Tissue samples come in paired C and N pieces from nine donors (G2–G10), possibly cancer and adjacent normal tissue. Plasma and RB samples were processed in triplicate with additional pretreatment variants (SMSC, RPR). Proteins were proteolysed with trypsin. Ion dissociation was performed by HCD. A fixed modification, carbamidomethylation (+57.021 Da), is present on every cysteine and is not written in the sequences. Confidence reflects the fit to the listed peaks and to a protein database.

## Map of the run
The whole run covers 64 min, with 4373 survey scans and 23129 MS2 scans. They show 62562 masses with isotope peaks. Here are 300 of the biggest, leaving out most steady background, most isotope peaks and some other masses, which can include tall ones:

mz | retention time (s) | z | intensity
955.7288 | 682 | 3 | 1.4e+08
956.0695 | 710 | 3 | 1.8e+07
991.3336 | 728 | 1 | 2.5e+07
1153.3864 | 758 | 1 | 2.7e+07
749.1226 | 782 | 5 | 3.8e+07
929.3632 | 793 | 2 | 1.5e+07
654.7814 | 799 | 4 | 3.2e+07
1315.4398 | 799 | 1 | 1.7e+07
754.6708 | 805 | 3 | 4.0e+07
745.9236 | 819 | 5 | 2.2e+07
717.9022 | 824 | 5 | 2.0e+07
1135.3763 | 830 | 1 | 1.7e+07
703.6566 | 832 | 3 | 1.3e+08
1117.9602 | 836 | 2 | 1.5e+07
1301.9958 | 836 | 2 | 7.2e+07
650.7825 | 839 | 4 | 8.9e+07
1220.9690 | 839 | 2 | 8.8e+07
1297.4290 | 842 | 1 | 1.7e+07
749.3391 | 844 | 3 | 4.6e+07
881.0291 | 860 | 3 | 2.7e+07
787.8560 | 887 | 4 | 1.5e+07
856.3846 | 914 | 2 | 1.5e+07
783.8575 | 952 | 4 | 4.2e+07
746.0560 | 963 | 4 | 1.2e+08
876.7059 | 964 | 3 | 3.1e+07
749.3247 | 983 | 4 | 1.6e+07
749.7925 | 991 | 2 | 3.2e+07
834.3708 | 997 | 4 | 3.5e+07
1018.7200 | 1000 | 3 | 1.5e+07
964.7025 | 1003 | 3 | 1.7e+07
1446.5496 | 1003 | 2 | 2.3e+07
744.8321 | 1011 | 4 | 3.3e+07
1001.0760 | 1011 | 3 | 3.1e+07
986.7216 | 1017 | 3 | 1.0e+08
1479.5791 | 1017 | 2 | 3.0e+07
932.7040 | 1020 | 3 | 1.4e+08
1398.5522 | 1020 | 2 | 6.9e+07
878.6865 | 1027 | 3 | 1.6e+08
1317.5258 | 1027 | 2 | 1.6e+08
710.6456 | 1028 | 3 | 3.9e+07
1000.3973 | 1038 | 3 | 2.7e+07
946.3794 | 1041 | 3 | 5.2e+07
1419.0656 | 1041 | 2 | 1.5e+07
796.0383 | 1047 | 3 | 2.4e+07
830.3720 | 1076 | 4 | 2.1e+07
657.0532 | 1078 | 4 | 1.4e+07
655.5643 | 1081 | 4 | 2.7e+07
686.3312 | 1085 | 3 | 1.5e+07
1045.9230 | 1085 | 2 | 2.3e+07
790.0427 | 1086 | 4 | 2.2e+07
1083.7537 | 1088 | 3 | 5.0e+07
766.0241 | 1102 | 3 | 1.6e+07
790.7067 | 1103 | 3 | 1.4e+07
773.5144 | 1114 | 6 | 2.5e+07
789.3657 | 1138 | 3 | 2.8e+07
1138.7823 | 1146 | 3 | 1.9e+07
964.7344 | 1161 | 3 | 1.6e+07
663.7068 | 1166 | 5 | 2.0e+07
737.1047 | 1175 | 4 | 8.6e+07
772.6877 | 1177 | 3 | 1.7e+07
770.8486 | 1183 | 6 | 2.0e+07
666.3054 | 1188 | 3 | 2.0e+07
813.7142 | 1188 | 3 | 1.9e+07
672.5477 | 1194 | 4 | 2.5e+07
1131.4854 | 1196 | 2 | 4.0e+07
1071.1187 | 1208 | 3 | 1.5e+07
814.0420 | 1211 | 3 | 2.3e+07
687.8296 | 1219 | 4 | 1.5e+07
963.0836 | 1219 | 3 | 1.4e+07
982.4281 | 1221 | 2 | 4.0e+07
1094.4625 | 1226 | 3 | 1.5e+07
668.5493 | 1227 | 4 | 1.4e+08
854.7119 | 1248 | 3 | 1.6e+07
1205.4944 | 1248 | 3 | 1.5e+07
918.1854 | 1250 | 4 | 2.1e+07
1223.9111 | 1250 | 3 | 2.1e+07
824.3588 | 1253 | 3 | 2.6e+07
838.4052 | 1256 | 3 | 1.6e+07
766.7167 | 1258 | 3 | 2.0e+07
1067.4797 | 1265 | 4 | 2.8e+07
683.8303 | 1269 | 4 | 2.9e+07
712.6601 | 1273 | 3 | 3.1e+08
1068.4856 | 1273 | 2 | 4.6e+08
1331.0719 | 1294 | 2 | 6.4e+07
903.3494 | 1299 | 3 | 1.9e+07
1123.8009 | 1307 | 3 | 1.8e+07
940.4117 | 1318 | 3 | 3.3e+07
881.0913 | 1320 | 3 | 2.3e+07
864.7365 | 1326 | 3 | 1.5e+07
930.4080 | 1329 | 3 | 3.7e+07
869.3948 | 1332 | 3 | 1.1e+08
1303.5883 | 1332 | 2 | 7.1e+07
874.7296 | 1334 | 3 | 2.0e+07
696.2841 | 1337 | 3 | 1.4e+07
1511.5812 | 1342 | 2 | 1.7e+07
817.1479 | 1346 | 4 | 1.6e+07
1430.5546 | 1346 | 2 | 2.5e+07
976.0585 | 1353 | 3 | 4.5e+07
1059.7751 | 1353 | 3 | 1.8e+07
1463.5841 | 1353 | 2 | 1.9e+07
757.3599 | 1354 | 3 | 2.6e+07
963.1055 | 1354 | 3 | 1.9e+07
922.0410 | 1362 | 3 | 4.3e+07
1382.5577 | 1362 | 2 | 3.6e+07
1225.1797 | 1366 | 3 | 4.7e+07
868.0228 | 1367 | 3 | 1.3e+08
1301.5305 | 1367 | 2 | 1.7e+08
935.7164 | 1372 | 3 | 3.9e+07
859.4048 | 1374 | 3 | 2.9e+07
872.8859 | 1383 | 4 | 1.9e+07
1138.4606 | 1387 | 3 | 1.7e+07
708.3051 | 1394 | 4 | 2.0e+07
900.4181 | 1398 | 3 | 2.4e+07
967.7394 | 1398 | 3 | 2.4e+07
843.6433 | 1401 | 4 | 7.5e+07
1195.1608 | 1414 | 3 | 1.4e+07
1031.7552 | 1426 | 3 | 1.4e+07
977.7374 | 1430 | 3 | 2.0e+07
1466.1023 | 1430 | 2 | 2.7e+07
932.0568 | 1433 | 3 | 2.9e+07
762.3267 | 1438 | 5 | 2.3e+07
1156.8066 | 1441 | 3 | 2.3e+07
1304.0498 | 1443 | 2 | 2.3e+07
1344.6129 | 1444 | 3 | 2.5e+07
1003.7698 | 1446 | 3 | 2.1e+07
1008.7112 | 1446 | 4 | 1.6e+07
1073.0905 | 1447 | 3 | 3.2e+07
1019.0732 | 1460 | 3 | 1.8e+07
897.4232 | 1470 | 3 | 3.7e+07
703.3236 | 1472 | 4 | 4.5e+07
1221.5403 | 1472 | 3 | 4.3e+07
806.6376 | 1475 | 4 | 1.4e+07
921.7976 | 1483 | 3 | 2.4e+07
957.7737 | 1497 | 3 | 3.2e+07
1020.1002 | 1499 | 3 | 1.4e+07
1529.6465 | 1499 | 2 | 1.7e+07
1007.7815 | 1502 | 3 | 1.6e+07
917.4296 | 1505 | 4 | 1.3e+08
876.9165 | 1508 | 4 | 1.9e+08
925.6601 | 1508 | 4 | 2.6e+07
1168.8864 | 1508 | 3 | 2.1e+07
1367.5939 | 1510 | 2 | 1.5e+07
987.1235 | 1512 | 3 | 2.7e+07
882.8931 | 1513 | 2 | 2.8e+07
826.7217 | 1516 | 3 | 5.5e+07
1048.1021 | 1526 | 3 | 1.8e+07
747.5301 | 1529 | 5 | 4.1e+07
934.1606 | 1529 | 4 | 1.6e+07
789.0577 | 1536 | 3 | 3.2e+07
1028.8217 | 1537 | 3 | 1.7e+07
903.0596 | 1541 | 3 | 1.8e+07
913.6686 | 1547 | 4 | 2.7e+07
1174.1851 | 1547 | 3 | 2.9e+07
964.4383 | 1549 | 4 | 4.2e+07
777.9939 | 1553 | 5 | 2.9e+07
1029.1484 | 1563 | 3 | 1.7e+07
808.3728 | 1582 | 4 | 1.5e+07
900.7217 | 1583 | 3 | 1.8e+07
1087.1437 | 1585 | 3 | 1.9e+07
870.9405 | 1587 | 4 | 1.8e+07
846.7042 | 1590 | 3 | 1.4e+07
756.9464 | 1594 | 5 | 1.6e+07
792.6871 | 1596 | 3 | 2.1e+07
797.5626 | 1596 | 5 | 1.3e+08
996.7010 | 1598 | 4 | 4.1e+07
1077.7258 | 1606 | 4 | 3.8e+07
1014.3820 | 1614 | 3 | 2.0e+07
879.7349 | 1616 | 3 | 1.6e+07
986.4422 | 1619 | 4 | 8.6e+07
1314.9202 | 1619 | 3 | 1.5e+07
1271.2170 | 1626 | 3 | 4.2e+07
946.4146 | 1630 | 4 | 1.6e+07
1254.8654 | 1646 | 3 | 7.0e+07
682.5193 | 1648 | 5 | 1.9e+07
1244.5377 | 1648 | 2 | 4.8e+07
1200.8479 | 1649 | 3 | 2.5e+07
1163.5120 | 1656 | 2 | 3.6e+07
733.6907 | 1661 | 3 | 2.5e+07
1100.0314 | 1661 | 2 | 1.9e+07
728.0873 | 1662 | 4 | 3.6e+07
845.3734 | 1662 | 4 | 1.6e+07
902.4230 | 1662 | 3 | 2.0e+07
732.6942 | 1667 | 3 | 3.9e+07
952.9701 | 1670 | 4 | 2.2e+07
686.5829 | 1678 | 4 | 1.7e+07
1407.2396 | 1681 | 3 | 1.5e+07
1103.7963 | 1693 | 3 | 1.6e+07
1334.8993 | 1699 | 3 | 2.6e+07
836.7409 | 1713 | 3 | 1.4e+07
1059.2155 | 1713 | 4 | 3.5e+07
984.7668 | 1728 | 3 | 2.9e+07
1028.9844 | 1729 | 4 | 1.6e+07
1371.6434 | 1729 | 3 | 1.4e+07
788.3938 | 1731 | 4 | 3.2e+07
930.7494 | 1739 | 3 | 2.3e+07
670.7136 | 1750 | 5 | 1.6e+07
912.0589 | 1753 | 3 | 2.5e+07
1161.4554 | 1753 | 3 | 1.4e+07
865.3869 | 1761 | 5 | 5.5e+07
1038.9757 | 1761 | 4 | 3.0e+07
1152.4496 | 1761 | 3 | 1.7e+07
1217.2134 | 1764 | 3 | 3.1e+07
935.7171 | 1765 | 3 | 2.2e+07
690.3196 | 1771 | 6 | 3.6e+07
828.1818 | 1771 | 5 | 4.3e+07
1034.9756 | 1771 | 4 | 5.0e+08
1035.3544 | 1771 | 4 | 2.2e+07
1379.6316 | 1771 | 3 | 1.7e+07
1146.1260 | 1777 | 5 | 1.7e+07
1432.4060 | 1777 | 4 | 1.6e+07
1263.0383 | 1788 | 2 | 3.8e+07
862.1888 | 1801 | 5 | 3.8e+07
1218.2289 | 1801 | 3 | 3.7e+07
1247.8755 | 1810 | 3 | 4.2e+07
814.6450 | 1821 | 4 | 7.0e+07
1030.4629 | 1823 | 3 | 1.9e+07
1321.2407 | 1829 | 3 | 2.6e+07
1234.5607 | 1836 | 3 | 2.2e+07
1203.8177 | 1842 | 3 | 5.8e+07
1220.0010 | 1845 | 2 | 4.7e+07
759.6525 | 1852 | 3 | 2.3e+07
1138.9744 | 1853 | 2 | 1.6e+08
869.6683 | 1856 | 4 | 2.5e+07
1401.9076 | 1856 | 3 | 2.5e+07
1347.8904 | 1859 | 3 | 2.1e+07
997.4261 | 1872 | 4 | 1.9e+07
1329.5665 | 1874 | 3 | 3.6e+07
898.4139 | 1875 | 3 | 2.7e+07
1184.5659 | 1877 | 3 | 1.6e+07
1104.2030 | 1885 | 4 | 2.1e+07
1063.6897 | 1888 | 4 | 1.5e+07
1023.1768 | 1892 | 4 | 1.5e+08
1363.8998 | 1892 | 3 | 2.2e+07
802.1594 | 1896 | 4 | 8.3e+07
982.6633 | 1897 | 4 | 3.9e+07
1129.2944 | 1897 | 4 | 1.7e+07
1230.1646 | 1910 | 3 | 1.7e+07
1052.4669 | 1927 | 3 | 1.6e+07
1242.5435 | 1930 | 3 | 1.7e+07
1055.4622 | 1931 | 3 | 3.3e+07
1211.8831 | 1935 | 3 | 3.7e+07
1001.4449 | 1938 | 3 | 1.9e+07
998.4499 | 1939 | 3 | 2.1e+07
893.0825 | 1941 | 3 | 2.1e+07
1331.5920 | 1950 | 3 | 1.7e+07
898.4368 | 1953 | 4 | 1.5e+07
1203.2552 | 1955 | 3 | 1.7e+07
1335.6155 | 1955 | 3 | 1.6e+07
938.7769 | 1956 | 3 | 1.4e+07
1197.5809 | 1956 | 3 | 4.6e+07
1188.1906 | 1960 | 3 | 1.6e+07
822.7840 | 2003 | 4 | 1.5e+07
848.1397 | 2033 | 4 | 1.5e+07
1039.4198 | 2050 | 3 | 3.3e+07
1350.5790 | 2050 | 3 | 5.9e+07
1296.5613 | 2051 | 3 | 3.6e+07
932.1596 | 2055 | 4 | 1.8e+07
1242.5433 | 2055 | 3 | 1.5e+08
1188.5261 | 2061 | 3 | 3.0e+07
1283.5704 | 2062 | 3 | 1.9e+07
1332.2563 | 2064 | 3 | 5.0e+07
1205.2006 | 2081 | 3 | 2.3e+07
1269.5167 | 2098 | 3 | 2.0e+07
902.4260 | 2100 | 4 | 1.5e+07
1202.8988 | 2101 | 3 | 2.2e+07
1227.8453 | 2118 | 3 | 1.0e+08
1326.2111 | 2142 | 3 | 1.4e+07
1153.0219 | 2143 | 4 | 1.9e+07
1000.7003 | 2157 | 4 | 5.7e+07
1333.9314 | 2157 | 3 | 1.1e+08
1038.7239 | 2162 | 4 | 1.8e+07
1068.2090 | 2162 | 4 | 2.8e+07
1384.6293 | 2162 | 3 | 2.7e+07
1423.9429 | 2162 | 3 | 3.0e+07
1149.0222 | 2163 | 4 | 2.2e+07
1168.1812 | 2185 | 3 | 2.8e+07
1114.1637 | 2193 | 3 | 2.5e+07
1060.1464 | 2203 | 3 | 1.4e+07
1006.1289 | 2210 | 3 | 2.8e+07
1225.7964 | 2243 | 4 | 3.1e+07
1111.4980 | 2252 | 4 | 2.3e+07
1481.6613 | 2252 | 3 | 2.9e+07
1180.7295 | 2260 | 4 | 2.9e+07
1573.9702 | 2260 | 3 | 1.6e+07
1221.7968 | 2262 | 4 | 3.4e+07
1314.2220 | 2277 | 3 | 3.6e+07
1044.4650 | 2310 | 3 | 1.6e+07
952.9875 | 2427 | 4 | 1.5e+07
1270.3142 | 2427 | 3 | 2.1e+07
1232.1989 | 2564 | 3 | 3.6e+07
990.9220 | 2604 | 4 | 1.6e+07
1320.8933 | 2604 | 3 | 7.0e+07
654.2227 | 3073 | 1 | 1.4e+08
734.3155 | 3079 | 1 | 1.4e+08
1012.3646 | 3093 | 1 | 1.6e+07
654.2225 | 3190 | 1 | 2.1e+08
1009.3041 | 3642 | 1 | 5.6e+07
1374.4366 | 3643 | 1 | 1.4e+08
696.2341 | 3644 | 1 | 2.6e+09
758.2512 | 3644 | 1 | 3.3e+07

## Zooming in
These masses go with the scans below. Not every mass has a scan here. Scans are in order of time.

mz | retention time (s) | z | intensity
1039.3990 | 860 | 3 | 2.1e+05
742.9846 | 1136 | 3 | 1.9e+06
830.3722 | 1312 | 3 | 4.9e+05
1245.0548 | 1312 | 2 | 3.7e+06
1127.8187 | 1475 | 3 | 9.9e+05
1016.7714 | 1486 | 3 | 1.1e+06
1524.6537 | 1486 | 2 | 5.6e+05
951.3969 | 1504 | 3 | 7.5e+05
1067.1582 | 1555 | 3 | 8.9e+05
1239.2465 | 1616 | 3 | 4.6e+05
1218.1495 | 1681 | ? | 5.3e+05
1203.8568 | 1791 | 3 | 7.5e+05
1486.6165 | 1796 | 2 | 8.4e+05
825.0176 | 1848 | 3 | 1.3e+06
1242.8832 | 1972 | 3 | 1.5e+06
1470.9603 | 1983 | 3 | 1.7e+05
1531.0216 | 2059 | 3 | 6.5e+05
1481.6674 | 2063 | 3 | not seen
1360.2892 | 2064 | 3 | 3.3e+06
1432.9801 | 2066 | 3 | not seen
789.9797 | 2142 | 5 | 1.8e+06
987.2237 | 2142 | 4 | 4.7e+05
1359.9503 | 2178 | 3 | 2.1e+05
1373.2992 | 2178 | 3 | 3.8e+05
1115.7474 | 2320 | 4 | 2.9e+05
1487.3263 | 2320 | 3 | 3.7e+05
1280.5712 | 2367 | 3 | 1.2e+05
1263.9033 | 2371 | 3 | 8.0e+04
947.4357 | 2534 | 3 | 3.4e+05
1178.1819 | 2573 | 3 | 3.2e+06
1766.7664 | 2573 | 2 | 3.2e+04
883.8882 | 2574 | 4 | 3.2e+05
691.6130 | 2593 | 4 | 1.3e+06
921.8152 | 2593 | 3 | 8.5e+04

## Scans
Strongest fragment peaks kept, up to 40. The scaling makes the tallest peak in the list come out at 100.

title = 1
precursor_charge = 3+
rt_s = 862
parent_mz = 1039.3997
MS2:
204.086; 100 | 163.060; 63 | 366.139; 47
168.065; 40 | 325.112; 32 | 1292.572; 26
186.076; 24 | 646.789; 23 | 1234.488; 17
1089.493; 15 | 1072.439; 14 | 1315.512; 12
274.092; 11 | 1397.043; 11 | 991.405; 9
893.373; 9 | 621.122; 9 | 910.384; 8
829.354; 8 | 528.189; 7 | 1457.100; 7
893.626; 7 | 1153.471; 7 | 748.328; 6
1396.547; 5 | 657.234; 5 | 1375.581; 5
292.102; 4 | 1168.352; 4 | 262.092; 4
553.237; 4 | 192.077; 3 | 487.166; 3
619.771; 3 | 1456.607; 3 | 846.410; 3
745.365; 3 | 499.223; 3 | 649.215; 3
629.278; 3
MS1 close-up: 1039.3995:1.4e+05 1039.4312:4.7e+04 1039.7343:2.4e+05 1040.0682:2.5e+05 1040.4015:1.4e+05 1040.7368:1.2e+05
Ions assigned: 745.365 (y7), 846.410 (y8), 629.278 (b5), 168.065 (HexNAc-2H2O oxonium), 186.076 (HexNAc-H2O oxonium), 204.086 (HexNAc oxonium), 366.139 (HexHexNAc oxonium), 499.223 (Y2+++), 528.189 (Hex2HexNAc oxonium), 553.237 (Y3+++), 646.789 (Y1++), 748.328 (Y2++), 829.354 (Y3++), 910.384 (Y4++), 991.405 (Y5++), 1089.493 (Y0), 1292.572 (Y1)
Proposed sequence: NETHFDAGAK with an N-glycan of about 2027 Da, composition not settled
Assignment confidence: 0.90

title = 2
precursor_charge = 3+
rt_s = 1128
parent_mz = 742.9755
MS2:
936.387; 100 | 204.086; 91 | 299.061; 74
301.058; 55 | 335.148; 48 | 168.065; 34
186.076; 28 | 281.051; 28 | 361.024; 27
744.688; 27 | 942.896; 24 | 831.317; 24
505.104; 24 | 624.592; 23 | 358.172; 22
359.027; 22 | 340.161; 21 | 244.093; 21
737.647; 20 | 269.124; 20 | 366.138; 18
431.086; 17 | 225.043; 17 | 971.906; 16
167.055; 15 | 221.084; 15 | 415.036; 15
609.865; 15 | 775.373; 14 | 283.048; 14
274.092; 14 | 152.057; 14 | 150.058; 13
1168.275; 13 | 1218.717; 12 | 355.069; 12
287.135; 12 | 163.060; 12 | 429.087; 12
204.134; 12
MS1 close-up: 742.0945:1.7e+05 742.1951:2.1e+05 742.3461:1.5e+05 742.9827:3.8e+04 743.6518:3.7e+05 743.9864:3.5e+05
Ions assigned: none made
Proposed sequence: no confident match

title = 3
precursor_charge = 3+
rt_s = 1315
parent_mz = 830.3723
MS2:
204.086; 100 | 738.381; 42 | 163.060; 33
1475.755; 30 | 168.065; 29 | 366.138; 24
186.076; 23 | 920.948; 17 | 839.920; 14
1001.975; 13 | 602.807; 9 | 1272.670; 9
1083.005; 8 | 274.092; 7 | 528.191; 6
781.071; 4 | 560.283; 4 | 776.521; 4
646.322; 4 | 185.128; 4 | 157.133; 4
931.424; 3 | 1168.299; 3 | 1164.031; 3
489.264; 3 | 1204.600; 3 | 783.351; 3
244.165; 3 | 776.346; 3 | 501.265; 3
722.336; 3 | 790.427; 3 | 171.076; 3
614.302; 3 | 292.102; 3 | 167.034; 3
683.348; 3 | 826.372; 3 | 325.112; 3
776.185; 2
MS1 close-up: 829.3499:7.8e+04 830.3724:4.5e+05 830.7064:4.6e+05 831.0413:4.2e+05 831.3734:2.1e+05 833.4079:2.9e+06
Ions assigned: 244.165 (y2), 489.264 (y5), 790.427 (y8), 501.265 (y10++), 185.128 (b2), 157.133 (a2), 168.065 (HexNAc-2H2O oxonium), 186.076 (HexNAc-H2O oxonium), 204.086 (HexNAc oxonium), 366.138 (HexHexNAc oxonium), 528.191 (Hex2HexNAc oxonium), 560.283 (Y2+++), 614.302 (Y3+++), 722.336 (Y5+++), 738.381 (Y1++), 839.920 (Y2++), 920.948 (Y3++), 1001.975 (Y4++), 1083.005 (Y5++), 1272.670 (Y0), 1475.755 (Y1)
Proposed sequence: ALSPNSTISSAPK carrying about 1216 Da of N-glycan of unsettled composition
Assignment confidence: 0.90

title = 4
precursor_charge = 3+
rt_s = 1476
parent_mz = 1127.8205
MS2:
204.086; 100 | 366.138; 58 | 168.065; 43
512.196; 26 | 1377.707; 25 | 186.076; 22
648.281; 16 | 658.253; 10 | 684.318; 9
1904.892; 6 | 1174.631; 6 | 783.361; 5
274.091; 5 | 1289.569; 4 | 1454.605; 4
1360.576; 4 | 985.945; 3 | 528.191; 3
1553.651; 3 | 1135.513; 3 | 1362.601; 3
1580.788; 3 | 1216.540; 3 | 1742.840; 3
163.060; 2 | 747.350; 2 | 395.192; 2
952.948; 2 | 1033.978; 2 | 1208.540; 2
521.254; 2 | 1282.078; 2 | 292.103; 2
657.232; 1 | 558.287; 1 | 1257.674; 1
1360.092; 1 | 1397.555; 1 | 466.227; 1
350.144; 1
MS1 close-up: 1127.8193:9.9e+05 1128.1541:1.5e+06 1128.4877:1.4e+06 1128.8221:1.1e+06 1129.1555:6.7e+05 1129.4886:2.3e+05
Ions assigned: none made
Proposed sequence: unidentified

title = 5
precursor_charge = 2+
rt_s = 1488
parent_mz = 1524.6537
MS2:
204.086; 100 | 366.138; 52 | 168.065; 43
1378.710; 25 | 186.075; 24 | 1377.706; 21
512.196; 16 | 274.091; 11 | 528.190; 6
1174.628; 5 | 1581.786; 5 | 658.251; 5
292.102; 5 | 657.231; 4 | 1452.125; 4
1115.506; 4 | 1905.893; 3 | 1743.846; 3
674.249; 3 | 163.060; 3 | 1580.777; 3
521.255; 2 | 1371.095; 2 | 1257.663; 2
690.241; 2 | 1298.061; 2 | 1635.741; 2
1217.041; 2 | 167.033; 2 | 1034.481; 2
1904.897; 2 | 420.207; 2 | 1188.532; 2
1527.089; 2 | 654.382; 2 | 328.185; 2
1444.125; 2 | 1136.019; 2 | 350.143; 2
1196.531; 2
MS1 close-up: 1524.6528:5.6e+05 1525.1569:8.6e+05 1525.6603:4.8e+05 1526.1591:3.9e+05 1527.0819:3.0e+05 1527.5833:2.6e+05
Ions assigned: 420.207 (y4), 521.255 (y5), 328.185 (b3), 654.382 (b6), 168.065 (HexNAc-2H2O oxonium), 186.075 (HexNAc-H2O oxonium), 204.086 (HexNAc oxonium), 366.138 (HexHexNAc oxonium), 512.196 (HexHexNAcFuc oxonium), 528.190 (Hex2HexNAc oxonium), 1174.628 (Y0), 1377.706 (Y1), 1580.777 (Y2), 1904.897 (Y4), 1378.710 (Y1 13C), 1905.893 (Y4 13C)
Proposed sequence: IVDVNLTSEGK, glycosylated (about 1874 Da of glycan, composition uncertain)
Assignment confidence: 0.90

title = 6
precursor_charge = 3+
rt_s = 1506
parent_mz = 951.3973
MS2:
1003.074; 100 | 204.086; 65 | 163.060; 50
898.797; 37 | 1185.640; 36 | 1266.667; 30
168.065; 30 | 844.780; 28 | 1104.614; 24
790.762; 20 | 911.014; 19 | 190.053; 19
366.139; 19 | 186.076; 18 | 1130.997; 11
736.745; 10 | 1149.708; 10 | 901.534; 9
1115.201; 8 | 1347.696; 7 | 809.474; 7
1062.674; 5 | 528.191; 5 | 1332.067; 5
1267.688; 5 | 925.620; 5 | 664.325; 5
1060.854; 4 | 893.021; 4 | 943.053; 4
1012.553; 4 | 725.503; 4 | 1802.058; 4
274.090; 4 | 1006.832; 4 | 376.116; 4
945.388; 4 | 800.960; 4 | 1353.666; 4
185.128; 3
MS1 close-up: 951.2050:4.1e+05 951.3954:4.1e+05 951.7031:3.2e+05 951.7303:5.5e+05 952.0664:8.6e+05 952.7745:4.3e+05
Ions assigned: 664.325 (y7), 1130.997 (y22++), 1332.067 (y26++), 190.053 (b1), 376.116 (b3), 528.191 (b5-CH4SO), 945.388 (precursor-H2O+++)
Proposed sequence: [Acetyl]-M[Oxidation]EGSEPVAAHQGEEASCSSWGTGSTNK
Assignment confidence: 0.60
Alternatives: something else 0.40

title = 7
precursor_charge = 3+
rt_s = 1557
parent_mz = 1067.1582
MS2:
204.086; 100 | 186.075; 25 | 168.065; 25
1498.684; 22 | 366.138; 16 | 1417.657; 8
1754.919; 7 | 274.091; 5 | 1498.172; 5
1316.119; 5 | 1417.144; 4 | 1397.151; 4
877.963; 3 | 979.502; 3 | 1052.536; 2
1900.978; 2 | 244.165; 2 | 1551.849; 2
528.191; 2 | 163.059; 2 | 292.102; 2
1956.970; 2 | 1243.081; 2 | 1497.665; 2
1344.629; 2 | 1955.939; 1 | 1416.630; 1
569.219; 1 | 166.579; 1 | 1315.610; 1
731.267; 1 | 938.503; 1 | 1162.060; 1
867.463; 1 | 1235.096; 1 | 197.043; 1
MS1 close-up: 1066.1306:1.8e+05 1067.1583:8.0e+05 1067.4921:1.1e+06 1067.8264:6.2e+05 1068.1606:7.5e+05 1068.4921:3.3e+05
Ions assigned: 244.165 (y2), 867.463 (y8), 938.503 (y9), 168.065 (HexNAc-2H2O oxonium), 186.075 (HexNAc-H2O oxonium), 204.086 (HexNAc oxonium), 366.138 (HexHexNAc oxonium), 528.191 (Hex2HexNAc oxonium), 877.963 (Y1++), 979.502 (Y2++), 1052.536 (Y2+Fuc++), 1551.849 (Y0), 1754.919 (Y1), 1900.978 (Y1+Fuc)
Proposed sequence: ANLTTLAGTHTNIPK carrying about 1648 Da of N-glycan of unsettled composition
Assignment confidence: 0.90

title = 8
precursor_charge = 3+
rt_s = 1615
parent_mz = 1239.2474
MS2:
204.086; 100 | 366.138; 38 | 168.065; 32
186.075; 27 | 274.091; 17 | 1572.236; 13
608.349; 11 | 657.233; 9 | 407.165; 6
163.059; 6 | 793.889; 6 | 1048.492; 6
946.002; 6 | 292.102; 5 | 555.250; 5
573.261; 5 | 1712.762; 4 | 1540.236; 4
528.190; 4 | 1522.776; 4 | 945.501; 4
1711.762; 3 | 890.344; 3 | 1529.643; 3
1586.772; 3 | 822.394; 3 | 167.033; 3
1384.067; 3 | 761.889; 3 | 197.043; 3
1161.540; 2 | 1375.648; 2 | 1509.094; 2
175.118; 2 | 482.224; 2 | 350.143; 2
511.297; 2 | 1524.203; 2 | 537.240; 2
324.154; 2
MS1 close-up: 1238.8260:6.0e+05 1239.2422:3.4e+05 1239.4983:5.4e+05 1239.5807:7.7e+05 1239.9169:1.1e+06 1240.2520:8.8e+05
Ions assigned: 175.118 (y1), 511.297 (y5), 608.349 (y6), 1586.772 (y16), 793.889 (y16++), 1048.492 (y21++), 1161.540 (y23++), 1572.236 (y32++), 573.261 (b7), 1375.648 (y14-NH3), 1522.776 (y16-CH4SO), 761.889 (y16-CH4SO++), 1540.236 (y32-CH4SO++), 555.250 (b7-H2O)
Proposed sequence: AGQGTSAPPEASPTAAPESSTSFPPAPTSGM[Oxidation]SHPPPAAR
Assignment confidence: 0.60
Alternatives: something else 0.40

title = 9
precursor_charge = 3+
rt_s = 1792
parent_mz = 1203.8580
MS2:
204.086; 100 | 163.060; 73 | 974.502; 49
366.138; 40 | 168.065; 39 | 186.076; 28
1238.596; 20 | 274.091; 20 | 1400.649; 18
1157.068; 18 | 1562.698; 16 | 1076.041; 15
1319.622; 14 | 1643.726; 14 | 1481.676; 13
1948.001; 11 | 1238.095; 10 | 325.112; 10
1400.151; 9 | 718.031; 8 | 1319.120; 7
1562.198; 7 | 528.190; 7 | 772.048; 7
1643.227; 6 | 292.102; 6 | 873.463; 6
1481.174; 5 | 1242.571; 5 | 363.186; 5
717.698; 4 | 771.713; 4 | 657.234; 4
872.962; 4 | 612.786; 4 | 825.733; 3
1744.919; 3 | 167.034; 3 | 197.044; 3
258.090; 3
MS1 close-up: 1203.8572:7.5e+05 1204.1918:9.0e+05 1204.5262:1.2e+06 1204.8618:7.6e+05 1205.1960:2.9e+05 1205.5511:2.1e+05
Ions assigned: none made
Proposed sequence: unknown

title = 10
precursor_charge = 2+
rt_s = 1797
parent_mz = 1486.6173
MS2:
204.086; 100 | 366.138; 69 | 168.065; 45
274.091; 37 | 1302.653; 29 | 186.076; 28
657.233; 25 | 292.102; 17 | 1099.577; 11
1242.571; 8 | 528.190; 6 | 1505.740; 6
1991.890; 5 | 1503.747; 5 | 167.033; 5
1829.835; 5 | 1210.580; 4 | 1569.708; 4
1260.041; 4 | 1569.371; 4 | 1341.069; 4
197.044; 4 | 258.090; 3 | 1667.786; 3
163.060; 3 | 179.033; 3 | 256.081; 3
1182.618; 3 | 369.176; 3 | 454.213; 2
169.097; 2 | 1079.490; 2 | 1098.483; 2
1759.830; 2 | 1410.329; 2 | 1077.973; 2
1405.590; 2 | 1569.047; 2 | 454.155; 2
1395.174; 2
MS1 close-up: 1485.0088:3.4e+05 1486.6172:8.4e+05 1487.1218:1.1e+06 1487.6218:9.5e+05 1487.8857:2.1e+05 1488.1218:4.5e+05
Ions assigned: none made
Proposed sequence: unknown

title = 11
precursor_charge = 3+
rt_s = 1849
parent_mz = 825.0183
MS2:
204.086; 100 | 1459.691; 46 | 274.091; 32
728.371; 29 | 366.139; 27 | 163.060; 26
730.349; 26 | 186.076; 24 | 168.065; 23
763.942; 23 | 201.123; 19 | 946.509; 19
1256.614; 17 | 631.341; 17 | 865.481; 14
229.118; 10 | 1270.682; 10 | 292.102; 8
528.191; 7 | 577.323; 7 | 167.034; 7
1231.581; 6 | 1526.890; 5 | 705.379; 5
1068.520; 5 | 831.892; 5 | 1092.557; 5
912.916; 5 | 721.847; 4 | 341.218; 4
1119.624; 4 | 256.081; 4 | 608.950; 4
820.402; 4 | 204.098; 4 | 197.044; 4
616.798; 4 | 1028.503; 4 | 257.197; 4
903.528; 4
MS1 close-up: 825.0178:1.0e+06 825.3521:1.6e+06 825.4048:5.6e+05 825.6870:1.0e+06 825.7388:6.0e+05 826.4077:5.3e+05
Ions assigned: none made
Proposed sequence: no reliable match

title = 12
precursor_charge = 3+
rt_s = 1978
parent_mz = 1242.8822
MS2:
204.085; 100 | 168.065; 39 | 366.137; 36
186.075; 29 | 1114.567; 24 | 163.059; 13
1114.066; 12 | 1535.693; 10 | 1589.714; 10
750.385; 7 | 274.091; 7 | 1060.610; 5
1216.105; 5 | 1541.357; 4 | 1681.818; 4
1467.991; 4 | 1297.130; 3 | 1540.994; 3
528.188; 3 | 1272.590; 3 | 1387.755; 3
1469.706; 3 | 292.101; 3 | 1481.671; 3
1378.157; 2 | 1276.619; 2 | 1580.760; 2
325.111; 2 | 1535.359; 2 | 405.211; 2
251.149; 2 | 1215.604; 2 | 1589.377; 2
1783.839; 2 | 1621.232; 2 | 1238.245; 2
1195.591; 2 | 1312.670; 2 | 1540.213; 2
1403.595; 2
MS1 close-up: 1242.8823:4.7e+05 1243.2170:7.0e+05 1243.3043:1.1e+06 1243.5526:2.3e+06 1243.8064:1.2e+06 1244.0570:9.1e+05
Ions assigned: none made
Proposed sequence: unassigned

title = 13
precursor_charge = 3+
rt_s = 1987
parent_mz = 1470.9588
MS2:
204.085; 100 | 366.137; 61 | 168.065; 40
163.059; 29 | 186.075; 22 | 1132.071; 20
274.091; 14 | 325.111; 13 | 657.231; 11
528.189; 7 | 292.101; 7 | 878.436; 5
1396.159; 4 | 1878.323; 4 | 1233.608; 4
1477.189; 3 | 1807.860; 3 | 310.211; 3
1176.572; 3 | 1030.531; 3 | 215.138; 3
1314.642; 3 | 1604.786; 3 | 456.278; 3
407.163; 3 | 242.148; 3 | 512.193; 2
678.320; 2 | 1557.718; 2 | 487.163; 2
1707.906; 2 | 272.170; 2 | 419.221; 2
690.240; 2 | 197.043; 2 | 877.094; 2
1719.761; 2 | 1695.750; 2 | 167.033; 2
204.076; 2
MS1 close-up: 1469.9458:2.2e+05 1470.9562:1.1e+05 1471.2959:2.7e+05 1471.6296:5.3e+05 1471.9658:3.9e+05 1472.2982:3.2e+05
Ions assigned: 419.221 (y4), 678.320 (y6), 878.436 (y8), 1604.786 (y15), 215.138 (b2), 456.278 (b4), 310.211 (b3-H2O), 168.065 (HexNAc-2H2O oxonium), 186.075 (HexNAc-H2O oxonium), 204.085 (HexNAc oxonium), 366.137 (HexHexNAc oxonium), 528.189 (Hex2HexNAc oxonium), 1030.531 (Y0++), 1132.071 (Y1++), 1233.608 (Y2++), 1314.642 (Y3++), 242.148 (int LQ)
Proposed sequence: LTLQPVDNSTISLQMGTNK, glycosylated (about 2351 Da of glycan, composition uncertain)
Assignment confidence: 0.90

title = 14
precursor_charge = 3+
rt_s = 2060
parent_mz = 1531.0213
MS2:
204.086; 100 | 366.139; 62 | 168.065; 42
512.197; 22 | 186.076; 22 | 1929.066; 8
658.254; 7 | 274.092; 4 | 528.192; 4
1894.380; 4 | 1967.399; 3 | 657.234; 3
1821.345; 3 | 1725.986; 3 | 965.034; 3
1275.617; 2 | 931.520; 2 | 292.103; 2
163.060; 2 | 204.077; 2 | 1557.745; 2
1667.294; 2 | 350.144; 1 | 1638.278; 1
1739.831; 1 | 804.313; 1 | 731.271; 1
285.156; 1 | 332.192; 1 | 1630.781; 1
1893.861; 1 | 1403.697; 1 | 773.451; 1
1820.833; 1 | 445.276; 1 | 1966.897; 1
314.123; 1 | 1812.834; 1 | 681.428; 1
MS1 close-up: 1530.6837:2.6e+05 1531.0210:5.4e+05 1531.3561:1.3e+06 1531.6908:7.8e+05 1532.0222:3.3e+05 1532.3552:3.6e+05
Ions assigned: 332.192 (y3), 445.276 (y4), 773.451 (y8), 931.520 (y10), 285.156 (b3), 681.428 (b7), 168.065 (HexNAc-2H2O oxonium), 186.076 (HexNAc-H2O oxonium), 204.086 (HexNAc oxonium), 366.139 (HexHexNAc oxonium), 512.197 (HexHexNAcFuc oxonium), 528.192 (Hex2HexNAc oxonium), 965.034 (Y1++), 1725.986 (Y0), 1929.066 (Y1)
Proposed sequence: GLNIALVNGTTGAVLGQK, glycosylated (about 2864 Da of glycan, composition uncertain), taking the precursor as the M+1 isotope peak
Assignment confidence: 0.90

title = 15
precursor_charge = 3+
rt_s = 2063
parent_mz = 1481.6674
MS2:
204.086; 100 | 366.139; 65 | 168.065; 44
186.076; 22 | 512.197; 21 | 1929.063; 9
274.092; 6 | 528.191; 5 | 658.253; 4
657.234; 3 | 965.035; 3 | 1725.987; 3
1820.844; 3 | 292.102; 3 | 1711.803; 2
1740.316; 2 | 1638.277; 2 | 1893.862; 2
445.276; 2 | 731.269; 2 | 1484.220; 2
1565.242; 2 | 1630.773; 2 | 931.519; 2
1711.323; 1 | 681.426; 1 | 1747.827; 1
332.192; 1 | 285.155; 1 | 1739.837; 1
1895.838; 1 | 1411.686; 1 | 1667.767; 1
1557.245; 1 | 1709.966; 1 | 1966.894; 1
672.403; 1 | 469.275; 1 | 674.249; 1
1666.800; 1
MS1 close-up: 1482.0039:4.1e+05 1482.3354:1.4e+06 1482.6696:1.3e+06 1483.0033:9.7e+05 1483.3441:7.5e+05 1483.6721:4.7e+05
Ions assigned: 332.192 (y3), 445.276 (y4), 672.403 (y7), 931.519 (y10), 285.155 (b3), 469.275 (b5), 681.426 (b7), 168.065 (HexNAc-2H2O oxonium), 186.076 (HexNAc-H2O oxonium), 204.086 (HexNAc oxonium), 274.092 (NeuAc-H2O oxonium), 292.102 (NeuAc oxonium), 366.139 (HexHexNAc oxonium), 512.197 (HexHexNAcFuc oxonium), 528.191 (Hex2HexNAc oxonium), 657.234 (HexHexNAcNeuAc oxonium), 965.035 (Y1++), 1725.987 (Y0), 1929.063 (Y1)
Proposed sequence: GLNIALVNGTTGAVLGQK, glycosylated (about 2717 Da of glycan, composition uncertain)
Assignment confidence: 0.90

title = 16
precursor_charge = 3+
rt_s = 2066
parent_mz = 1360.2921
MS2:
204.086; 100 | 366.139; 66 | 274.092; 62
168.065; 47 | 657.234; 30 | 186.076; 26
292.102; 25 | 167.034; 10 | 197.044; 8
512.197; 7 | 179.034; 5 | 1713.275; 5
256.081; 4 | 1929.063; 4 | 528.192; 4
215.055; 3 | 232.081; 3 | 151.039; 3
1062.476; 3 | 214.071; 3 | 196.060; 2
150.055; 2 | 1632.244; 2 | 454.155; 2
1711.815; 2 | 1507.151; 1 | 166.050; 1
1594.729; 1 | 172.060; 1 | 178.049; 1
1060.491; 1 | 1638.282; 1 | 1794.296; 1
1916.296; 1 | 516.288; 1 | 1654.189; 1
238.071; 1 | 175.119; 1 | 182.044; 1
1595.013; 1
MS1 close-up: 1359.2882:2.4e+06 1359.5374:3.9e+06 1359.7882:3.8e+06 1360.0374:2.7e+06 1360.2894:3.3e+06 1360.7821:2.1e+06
Ions assigned: none made
Proposed sequence: no confident match

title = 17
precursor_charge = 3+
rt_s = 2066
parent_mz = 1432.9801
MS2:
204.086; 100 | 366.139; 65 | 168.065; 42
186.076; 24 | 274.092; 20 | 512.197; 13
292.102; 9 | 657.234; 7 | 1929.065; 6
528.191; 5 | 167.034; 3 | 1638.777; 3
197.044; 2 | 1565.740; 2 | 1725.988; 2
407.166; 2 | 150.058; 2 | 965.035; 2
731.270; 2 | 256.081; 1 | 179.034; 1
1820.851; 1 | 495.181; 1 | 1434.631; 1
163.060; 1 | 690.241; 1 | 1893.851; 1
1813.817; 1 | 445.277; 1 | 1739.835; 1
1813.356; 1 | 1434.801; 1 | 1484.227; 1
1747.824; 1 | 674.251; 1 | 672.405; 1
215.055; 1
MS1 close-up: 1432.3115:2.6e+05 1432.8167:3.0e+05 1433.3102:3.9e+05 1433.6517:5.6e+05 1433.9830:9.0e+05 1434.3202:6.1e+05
Ions assigned: none made
Proposed sequence: no peptide assigned

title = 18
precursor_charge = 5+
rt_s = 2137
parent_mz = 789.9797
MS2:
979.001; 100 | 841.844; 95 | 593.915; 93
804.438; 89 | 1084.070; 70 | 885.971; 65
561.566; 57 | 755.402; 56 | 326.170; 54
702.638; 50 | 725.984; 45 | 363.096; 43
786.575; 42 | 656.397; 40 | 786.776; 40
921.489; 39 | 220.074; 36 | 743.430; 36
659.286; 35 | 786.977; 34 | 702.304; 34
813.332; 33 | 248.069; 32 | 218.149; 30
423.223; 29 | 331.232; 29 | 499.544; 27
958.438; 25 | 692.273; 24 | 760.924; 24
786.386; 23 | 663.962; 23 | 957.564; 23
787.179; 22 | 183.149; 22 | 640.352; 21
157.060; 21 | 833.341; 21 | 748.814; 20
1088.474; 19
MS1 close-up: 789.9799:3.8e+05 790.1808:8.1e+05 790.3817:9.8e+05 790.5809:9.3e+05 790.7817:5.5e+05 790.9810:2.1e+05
Ions assigned: 218.149 (y2), 331.232 (y3), 656.397 (y6), 743.430 (y7), 957.564 (y9), 640.352 (y12++), 760.924 (y14++), 804.438 (y15++), 885.971 (y16++), 921.489 (y17++), 979.001 (y18++), 1084.070 (y20++), 755.402 (y21+++), 248.069 (b2), 363.096 (b3), 692.273 (b13++), 748.814 (b14++), 499.544 (b14+++), 813.332 (b15++), 841.844 (b16++), 561.566 (b16+++), 593.915 (b17+++), 663.962 (b19+++), 702.304 (b20+++), 1088.474 (b21++), 725.984 (b21+++), 220.074 (a2), 786.575 (precursor-NH3^5), 326.170 (int PLD), 423.223 (int PPLD), 659.286 (int PHATHD), 702.638 (b20+++ 13C), 786.776 (precursor-NH3^5 13C), 786.977 (precursor-NH3^5 13C2), 787.179 (precursor-NH3^5 13C3)
Proposed sequence: CSDAAGYPHATHDLEGPPLDAYSIQGQHTISPLDLAK
Assignment confidence: 0.99

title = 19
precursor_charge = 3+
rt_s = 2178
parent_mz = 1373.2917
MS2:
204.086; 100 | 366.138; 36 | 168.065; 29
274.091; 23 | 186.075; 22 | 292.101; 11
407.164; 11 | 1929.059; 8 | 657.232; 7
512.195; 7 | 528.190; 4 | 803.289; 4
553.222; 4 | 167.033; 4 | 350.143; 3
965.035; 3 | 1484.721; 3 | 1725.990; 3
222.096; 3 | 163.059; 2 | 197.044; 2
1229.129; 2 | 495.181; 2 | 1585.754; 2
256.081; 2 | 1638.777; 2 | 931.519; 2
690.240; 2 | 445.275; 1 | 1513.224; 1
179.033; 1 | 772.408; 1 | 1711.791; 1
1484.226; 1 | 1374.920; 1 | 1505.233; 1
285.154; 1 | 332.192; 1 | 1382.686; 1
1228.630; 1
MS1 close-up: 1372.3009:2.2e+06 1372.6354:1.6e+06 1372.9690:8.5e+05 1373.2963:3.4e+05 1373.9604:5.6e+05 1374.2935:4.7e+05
Ions assigned: 332.192 (y3), 445.275 (y4), 931.519 (y10), 285.154 (b3), 168.065 (HexNAc-2H2O oxonium), 186.075 (HexNAc-H2O oxonium), 204.086 (HexNAc oxonium), 274.091 (NeuAc-H2O oxonium), 292.101 (NeuAc oxonium), 366.138 (HexHexNAc oxonium), 512.195 (HexHexNAcFuc oxonium), 528.190 (Hex2HexNAc oxonium), 657.232 (HexHexNAcNeuAc oxonium), 965.035 (Y1++), 1228.630 (Y4++), 1725.990 (Y0), 1929.059 (Y1), 1229.129 (Y4++ 13C)
Proposed sequence: GLNIALVN[Glycan:HexNAc5Hex4Fuc1NeuAc2]GTTGAVLGQK
Assignment confidence: 0.90

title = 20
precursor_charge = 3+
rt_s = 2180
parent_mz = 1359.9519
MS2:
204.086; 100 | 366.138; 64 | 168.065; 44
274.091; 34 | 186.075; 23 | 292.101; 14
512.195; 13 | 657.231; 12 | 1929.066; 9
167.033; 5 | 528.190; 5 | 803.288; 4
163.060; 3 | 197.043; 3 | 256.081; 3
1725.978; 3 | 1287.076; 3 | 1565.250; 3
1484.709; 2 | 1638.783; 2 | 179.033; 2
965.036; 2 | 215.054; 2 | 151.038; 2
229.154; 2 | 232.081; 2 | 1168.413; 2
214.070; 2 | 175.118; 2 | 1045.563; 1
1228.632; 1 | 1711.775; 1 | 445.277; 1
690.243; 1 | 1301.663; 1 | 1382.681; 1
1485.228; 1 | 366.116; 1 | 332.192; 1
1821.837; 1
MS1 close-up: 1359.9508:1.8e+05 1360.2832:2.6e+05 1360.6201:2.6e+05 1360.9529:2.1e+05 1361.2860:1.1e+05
Ions assigned: none made
Proposed sequence: no reliable match

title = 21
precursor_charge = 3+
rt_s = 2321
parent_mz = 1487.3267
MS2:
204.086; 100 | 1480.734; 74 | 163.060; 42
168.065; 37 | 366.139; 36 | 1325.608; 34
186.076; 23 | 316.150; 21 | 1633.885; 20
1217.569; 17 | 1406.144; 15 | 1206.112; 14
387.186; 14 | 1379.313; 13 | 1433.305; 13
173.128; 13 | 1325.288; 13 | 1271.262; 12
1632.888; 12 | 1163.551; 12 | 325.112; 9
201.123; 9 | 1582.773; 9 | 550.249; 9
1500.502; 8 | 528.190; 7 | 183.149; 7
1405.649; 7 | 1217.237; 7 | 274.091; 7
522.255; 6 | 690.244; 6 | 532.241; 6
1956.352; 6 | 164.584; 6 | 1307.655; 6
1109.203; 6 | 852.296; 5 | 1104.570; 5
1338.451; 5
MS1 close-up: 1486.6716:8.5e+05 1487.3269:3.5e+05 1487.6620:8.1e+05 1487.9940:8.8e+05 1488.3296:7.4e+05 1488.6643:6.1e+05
Ions assigned: 201.123 (b2), 316.150 (b3), 387.186 (b4), 550.249 (b5), 532.241 (b5-H2O), 173.128 (a2), 522.255 (a5), 168.065 (HexNAc-2H2O oxonium), 186.076 (HexNAc-H2O oxonium), 204.086 (HexNAc oxonium), 366.139 (HexHexNAc oxonium), 528.190 (Hex2HexNAc oxonium), 1109.203 (Y3+++), 1217.237 (Y5+++), 1480.734 (Y1++), 1217.569 (Y5+++ 13C)
Proposed sequence: SLDAYPILNQAQALENHTEVQFQK with an N-glycan of about 1703 Da, composition not settled
Assignment confidence: 0.90

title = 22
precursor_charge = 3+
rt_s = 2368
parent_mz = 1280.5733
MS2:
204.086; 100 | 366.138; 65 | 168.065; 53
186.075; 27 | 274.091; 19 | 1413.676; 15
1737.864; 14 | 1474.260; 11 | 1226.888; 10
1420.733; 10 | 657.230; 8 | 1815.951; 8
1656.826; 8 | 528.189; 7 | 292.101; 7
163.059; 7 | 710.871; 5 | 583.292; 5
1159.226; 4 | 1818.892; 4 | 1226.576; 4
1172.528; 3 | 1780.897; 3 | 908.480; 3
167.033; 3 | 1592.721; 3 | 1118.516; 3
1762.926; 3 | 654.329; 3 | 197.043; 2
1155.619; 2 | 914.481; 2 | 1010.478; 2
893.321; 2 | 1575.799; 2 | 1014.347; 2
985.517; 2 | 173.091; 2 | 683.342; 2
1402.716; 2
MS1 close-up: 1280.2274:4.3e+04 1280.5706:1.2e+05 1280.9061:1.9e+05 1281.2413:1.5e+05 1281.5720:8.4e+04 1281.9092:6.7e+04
Ions assigned: 583.292 (y5), 654.329 (y6), 914.481 (y8), 985.517 (y9), 1155.619 (y11), 168.065 (HexNAc-2H2O oxonium), 186.075 (HexNAc-H2O oxonium), 204.086 (HexNAc oxonium), 366.138 (HexHexNAc oxonium), 528.189 (Hex2HexNAc oxonium), 1010.478 (Y2+++), 1118.516 (Y4+++), 1172.528 (Y5+++), 1413.676 (Y1++), 173.091 (int TA)
Proposed sequence: FFQNVTAEDTDSIGLALFAPHSSR with an N-glycan of about 1216 Da, composition not settled
Assignment confidence: 0.90

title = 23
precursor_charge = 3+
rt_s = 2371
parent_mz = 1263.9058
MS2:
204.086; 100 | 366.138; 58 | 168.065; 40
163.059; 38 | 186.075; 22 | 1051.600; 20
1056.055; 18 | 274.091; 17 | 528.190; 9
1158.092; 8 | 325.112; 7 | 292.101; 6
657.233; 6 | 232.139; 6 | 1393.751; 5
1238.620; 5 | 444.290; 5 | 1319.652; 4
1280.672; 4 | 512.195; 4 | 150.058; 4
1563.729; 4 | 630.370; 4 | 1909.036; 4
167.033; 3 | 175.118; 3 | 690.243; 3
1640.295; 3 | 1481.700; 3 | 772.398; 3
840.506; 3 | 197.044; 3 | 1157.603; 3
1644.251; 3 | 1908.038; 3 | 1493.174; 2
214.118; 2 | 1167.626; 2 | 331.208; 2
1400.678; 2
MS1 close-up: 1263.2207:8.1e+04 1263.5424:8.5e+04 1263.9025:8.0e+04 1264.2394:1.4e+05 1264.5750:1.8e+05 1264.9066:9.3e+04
Ions assigned: 175.118 (y1), 232.139 (y2), 331.208 (y3), 444.290 (y4), 630.370 (y5), 840.506 (y7), 1051.600 (y9), 1280.672 (y11), 1393.751 (y12), 214.118 (b2), 168.065 (HexNAc-2H2O oxonium), 186.075 (HexNAc-H2O oxonium), 204.086 (HexNAc oxonium), 274.091 (NeuAc-H2O oxonium), 292.101 (NeuAc oxonium), 366.138 (HexHexNAc oxonium), 512.195 (HexHexNAcFuc oxonium), 528.190 (Hex2HexNAc oxonium), 657.233 (HexHexNAcNeuAc oxonium), 1056.055 (Y1++), 1157.603 (Y2++), 1238.620 (Y3++), 1319.652 (Y4++), 1400.678 (Y5++), 1908.038 (Y0), 1909.036 (Y0 13C)
Proposed sequence: NVTTVLNDPNPIWLVGR, glycosylated (about 1882 Da of glycan, composition uncertain)
Assignment confidence: 0.90

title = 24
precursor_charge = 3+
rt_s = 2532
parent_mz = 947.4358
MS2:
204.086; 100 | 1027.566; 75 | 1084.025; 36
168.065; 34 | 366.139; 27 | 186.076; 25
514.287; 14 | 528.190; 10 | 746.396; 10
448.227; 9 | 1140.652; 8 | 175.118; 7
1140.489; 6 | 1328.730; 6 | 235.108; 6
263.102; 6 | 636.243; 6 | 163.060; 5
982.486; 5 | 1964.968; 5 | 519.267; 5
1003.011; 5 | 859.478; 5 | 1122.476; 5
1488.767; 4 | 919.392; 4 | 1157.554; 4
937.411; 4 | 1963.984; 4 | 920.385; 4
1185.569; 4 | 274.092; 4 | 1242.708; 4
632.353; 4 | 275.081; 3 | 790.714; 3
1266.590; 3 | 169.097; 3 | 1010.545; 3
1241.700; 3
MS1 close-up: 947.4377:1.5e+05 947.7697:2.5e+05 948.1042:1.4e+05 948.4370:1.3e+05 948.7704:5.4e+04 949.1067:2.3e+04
Ions assigned: 175.118 (y1), 448.227 (y3), 519.267 (y4), 632.353 (y5), 746.396 (y6), 859.478 (y7), 1027.566 (y9), 514.287 (y9++), 1140.652 (y10), 1241.700 (y11), 1328.730 (y12), 1488.767 (y13), 263.102 (b2), 636.243 (b5), 937.411 (b8), 1010.545 (y9-NH3), 919.392 (b8-H2O), 920.385 (b8-NH3), 235.108 (a2), 168.065 (HexNAc-2H2O oxonium), 186.076 (HexNAc-H2O oxonium), 204.086 (HexNAc oxonium), 366.139 (HexHexNAc oxonium), 528.190 (Hex2HexNAc oxonium), 790.714 (Y2+++), 982.486 (Y0++), 1084.025 (Y1++), 1185.569 (Y2++), 1266.590 (Y3++), 1963.984 (Y0), 169.097 (int PA), 275.081 (int NC), 1242.708 (y11 13C)
Proposed sequence: DFVNCSTLPALNLASWR plus an N-glycan near 876 Da; its composition is open
Assignment confidence: 0.90

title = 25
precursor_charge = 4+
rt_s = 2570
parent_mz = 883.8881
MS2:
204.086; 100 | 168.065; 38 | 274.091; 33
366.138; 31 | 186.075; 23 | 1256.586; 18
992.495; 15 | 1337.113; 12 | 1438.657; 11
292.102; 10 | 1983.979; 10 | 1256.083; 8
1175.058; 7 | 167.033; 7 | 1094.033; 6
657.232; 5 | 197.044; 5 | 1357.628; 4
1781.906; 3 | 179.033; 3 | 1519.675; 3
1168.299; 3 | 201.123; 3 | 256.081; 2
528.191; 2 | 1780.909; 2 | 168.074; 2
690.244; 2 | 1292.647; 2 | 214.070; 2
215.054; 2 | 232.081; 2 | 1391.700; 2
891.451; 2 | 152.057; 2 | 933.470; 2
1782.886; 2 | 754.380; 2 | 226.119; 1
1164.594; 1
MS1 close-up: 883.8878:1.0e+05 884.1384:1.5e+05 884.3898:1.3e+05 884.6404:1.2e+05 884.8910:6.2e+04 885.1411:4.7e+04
Ions assigned: 754.380 (y6), 1164.594 (b10), 1292.647 (b11), 1391.700 (b12), 201.123 (a2), 168.065 (HexNAc-2H2O oxonium), 186.075 (HexNAc-H2O oxonium), 204.086 (HexNAc oxonium), 274.091 (NeuAc-H2O oxonium), 292.102 (NeuAc oxonium), 366.138 (HexHexNAc oxonium), 528.191 (Hex2HexNAc oxonium), 657.232 (HexHexNAcNeuAc oxonium), 992.495 (Y1++), 1094.033 (Y2++), 1175.058 (Y3++), 1256.083 (Y4++), 1337.113 (Y5++), 1780.909 (Y0), 1983.979 (Y1), 1256.586 (Y4++ 13C), 1781.906 (Y0 13C)
Proposed sequence: DLQSLEDILHQVEN[Glycan:HexNAc4Hex4NeuAc1]K
Assignment confidence: 0.90

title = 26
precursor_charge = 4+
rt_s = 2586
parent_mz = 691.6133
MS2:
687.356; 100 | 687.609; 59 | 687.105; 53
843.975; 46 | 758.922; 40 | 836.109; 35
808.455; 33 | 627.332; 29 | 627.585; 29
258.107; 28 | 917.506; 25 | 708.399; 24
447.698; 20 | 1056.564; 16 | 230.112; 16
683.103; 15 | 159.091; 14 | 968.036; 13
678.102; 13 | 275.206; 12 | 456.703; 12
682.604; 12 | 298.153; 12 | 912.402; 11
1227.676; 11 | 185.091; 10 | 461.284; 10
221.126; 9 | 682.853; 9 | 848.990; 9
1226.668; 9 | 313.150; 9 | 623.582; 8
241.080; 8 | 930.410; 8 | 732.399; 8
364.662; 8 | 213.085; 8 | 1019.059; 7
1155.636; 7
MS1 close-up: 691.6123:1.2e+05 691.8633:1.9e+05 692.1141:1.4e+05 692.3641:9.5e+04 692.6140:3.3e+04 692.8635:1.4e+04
Ions assigned: 275.206 (y2), 461.284 (y3), 708.399 (y12++), 758.922 (y13++), 808.455 (y14++), 843.975 (y15++), 917.506 (y16++), 968.036 (y17++), 836.109 (y23+++), 627.332 (y23++++), 258.107 (b2), 930.410 (b9), 241.080 (b2-NH3), 912.402 (b9-H2O), 230.112 (a2), 687.105 (precursor-H2O++++), 687.356 (precursor-NH3++++), 185.091 (int PS), 313.150 (int PSQ), 159.091 (imm. W), 627.585 (y23++++ 13C), 687.609 (precursor-NH3++++ 13C)
Proposed sequence: QEPSQGTTTFAVTSILRVAAEDWKK
Assignment confidence: 0.90

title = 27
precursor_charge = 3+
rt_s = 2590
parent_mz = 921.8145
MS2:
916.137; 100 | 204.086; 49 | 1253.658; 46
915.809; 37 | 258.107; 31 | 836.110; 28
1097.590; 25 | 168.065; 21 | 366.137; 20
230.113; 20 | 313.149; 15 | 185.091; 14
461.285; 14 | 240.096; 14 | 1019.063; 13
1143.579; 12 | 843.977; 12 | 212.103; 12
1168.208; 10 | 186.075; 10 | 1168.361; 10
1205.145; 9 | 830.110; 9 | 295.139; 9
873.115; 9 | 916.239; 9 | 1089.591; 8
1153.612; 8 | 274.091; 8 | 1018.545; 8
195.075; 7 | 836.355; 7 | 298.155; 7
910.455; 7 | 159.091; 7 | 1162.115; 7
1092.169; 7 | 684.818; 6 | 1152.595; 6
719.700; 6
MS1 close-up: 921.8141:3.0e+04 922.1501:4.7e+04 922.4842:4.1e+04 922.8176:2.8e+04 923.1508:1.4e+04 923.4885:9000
The same neutral mass as scan 26, at another charge and at about the same time. Shared peaks include that scan's b2, y3, y15++ and y23+++.
Ions assigned: 461.285 (y3), 843.977 (y15++), 1018.545 (y18++), 1097.590 (y20++), 1205.145 (y22++), 1253.658 (y23++), 836.110 (y23+++), 258.107 (b2), 240.096 (b2-H2O), 230.113 (a2), 915.809 (precursor-H2O+++), 916.137 (precursor-NH3+++), 185.091 (int PS), 295.139 (int PSQ-H2O), 313.149 (int PSQ), 159.091 (imm. W)
Proposed sequence: QEPSQGTTTFAVTSILRVAAEDWKK
Assignment confidence: 0.90

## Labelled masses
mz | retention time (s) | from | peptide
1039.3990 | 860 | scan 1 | NETHFDAGAK plus an N-glycan near 2027 Da; its composition is open
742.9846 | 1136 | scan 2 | unassigned
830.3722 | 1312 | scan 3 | ALSPNSTISSAPK, glycosylated (about 1216 Da of glycan, composition uncertain)
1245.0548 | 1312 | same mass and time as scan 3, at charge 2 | ALSPNSTISSAPK, glycosylated (about 1216 Da of glycan, composition uncertain)
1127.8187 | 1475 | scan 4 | unassigned
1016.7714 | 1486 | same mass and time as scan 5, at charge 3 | IVDVNLTSEGK with an N-glycan of about 1874 Da, composition not settled
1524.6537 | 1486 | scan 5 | IVDVNLTSEGK carrying about 1874 Da of N-glycan of unsettled composition
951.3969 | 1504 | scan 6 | [Acetyl]-M[Oxidation]EGSEPVAAHQGEEASCSSWGTGSTNK (uncertain)
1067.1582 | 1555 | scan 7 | ANLTTLAGTHTNIPK, glycosylated (about 1648 Da of glycan, composition uncertain)
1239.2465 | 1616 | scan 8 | AGQGTSAPPEASPTAAPESSTSFPPAPTSGM[Oxidation]SHPPPAAR (uncertain)
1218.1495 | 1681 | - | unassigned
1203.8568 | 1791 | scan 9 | unassigned
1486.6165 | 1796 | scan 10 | unassigned
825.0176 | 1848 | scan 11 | unassigned
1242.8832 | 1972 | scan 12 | unassigned
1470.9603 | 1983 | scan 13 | LTLQPVDNSTISLQMGTNK plus an N-glycan near 2351 Da; its composition is open
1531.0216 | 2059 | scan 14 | GLNIALVNGTTGAVLGQK with an N-glycan of about 2864 Da, composition not settled, taking the precursor as the M+1 isotope peak
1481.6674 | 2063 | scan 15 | GLNIALVNGTTGAVLGQK, glycosylated (about 2717 Da of glycan, composition uncertain)
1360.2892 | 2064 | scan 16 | unassigned
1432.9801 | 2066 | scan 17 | unassigned
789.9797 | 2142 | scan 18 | CSDAAGYPHATHDLEGPPLDAYSIQGQHTISPLDLAK
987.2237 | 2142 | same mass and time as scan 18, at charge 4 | CSDAAGYPHATHDLEGPPLDAYSIQGQHTISPLDLAK
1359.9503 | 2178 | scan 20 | unassigned
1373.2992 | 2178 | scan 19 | GLNIALVN[Glycan:HexNAc5Hex4Fuc1NeuAc2]GTTGAVLGQK
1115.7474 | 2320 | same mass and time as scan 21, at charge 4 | SLDAYPILNQAQALENHTEVQFQK with an N-glycan of about 1703 Da, composition not settled
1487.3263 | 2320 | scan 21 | SLDAYPILNQAQALENHTEVQFQK carrying about 1703 Da of N-glycan of unsettled composition
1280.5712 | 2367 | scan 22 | FFQNVTAEDTDSIGLALFAPHSSR carrying about 1216 Da of N-glycan of unsettled composition
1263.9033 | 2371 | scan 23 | NVTTVLNDPNPIWLVGR, glycosylated (about 1882 Da of glycan, composition uncertain)
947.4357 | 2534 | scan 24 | DFVNCSTLPALNLASWR plus an N-glycan near 876 Da; its composition is open
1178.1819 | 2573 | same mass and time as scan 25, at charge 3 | DLQSLEDILHQVEN[Glycan:HexNAc4Hex4NeuAc1]K
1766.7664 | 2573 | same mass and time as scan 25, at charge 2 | DLQSLEDILHQVEN[Glycan:HexNAc4Hex4NeuAc1]K
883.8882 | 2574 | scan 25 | DLQSLEDILHQVEN[Glycan:HexNAc4Hex4NeuAc1]K
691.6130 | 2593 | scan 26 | QEPSQGTTTFAVTSILRVAAEDWKK
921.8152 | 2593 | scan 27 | QEPSQGTTTFAVTSILRVAAEDWKK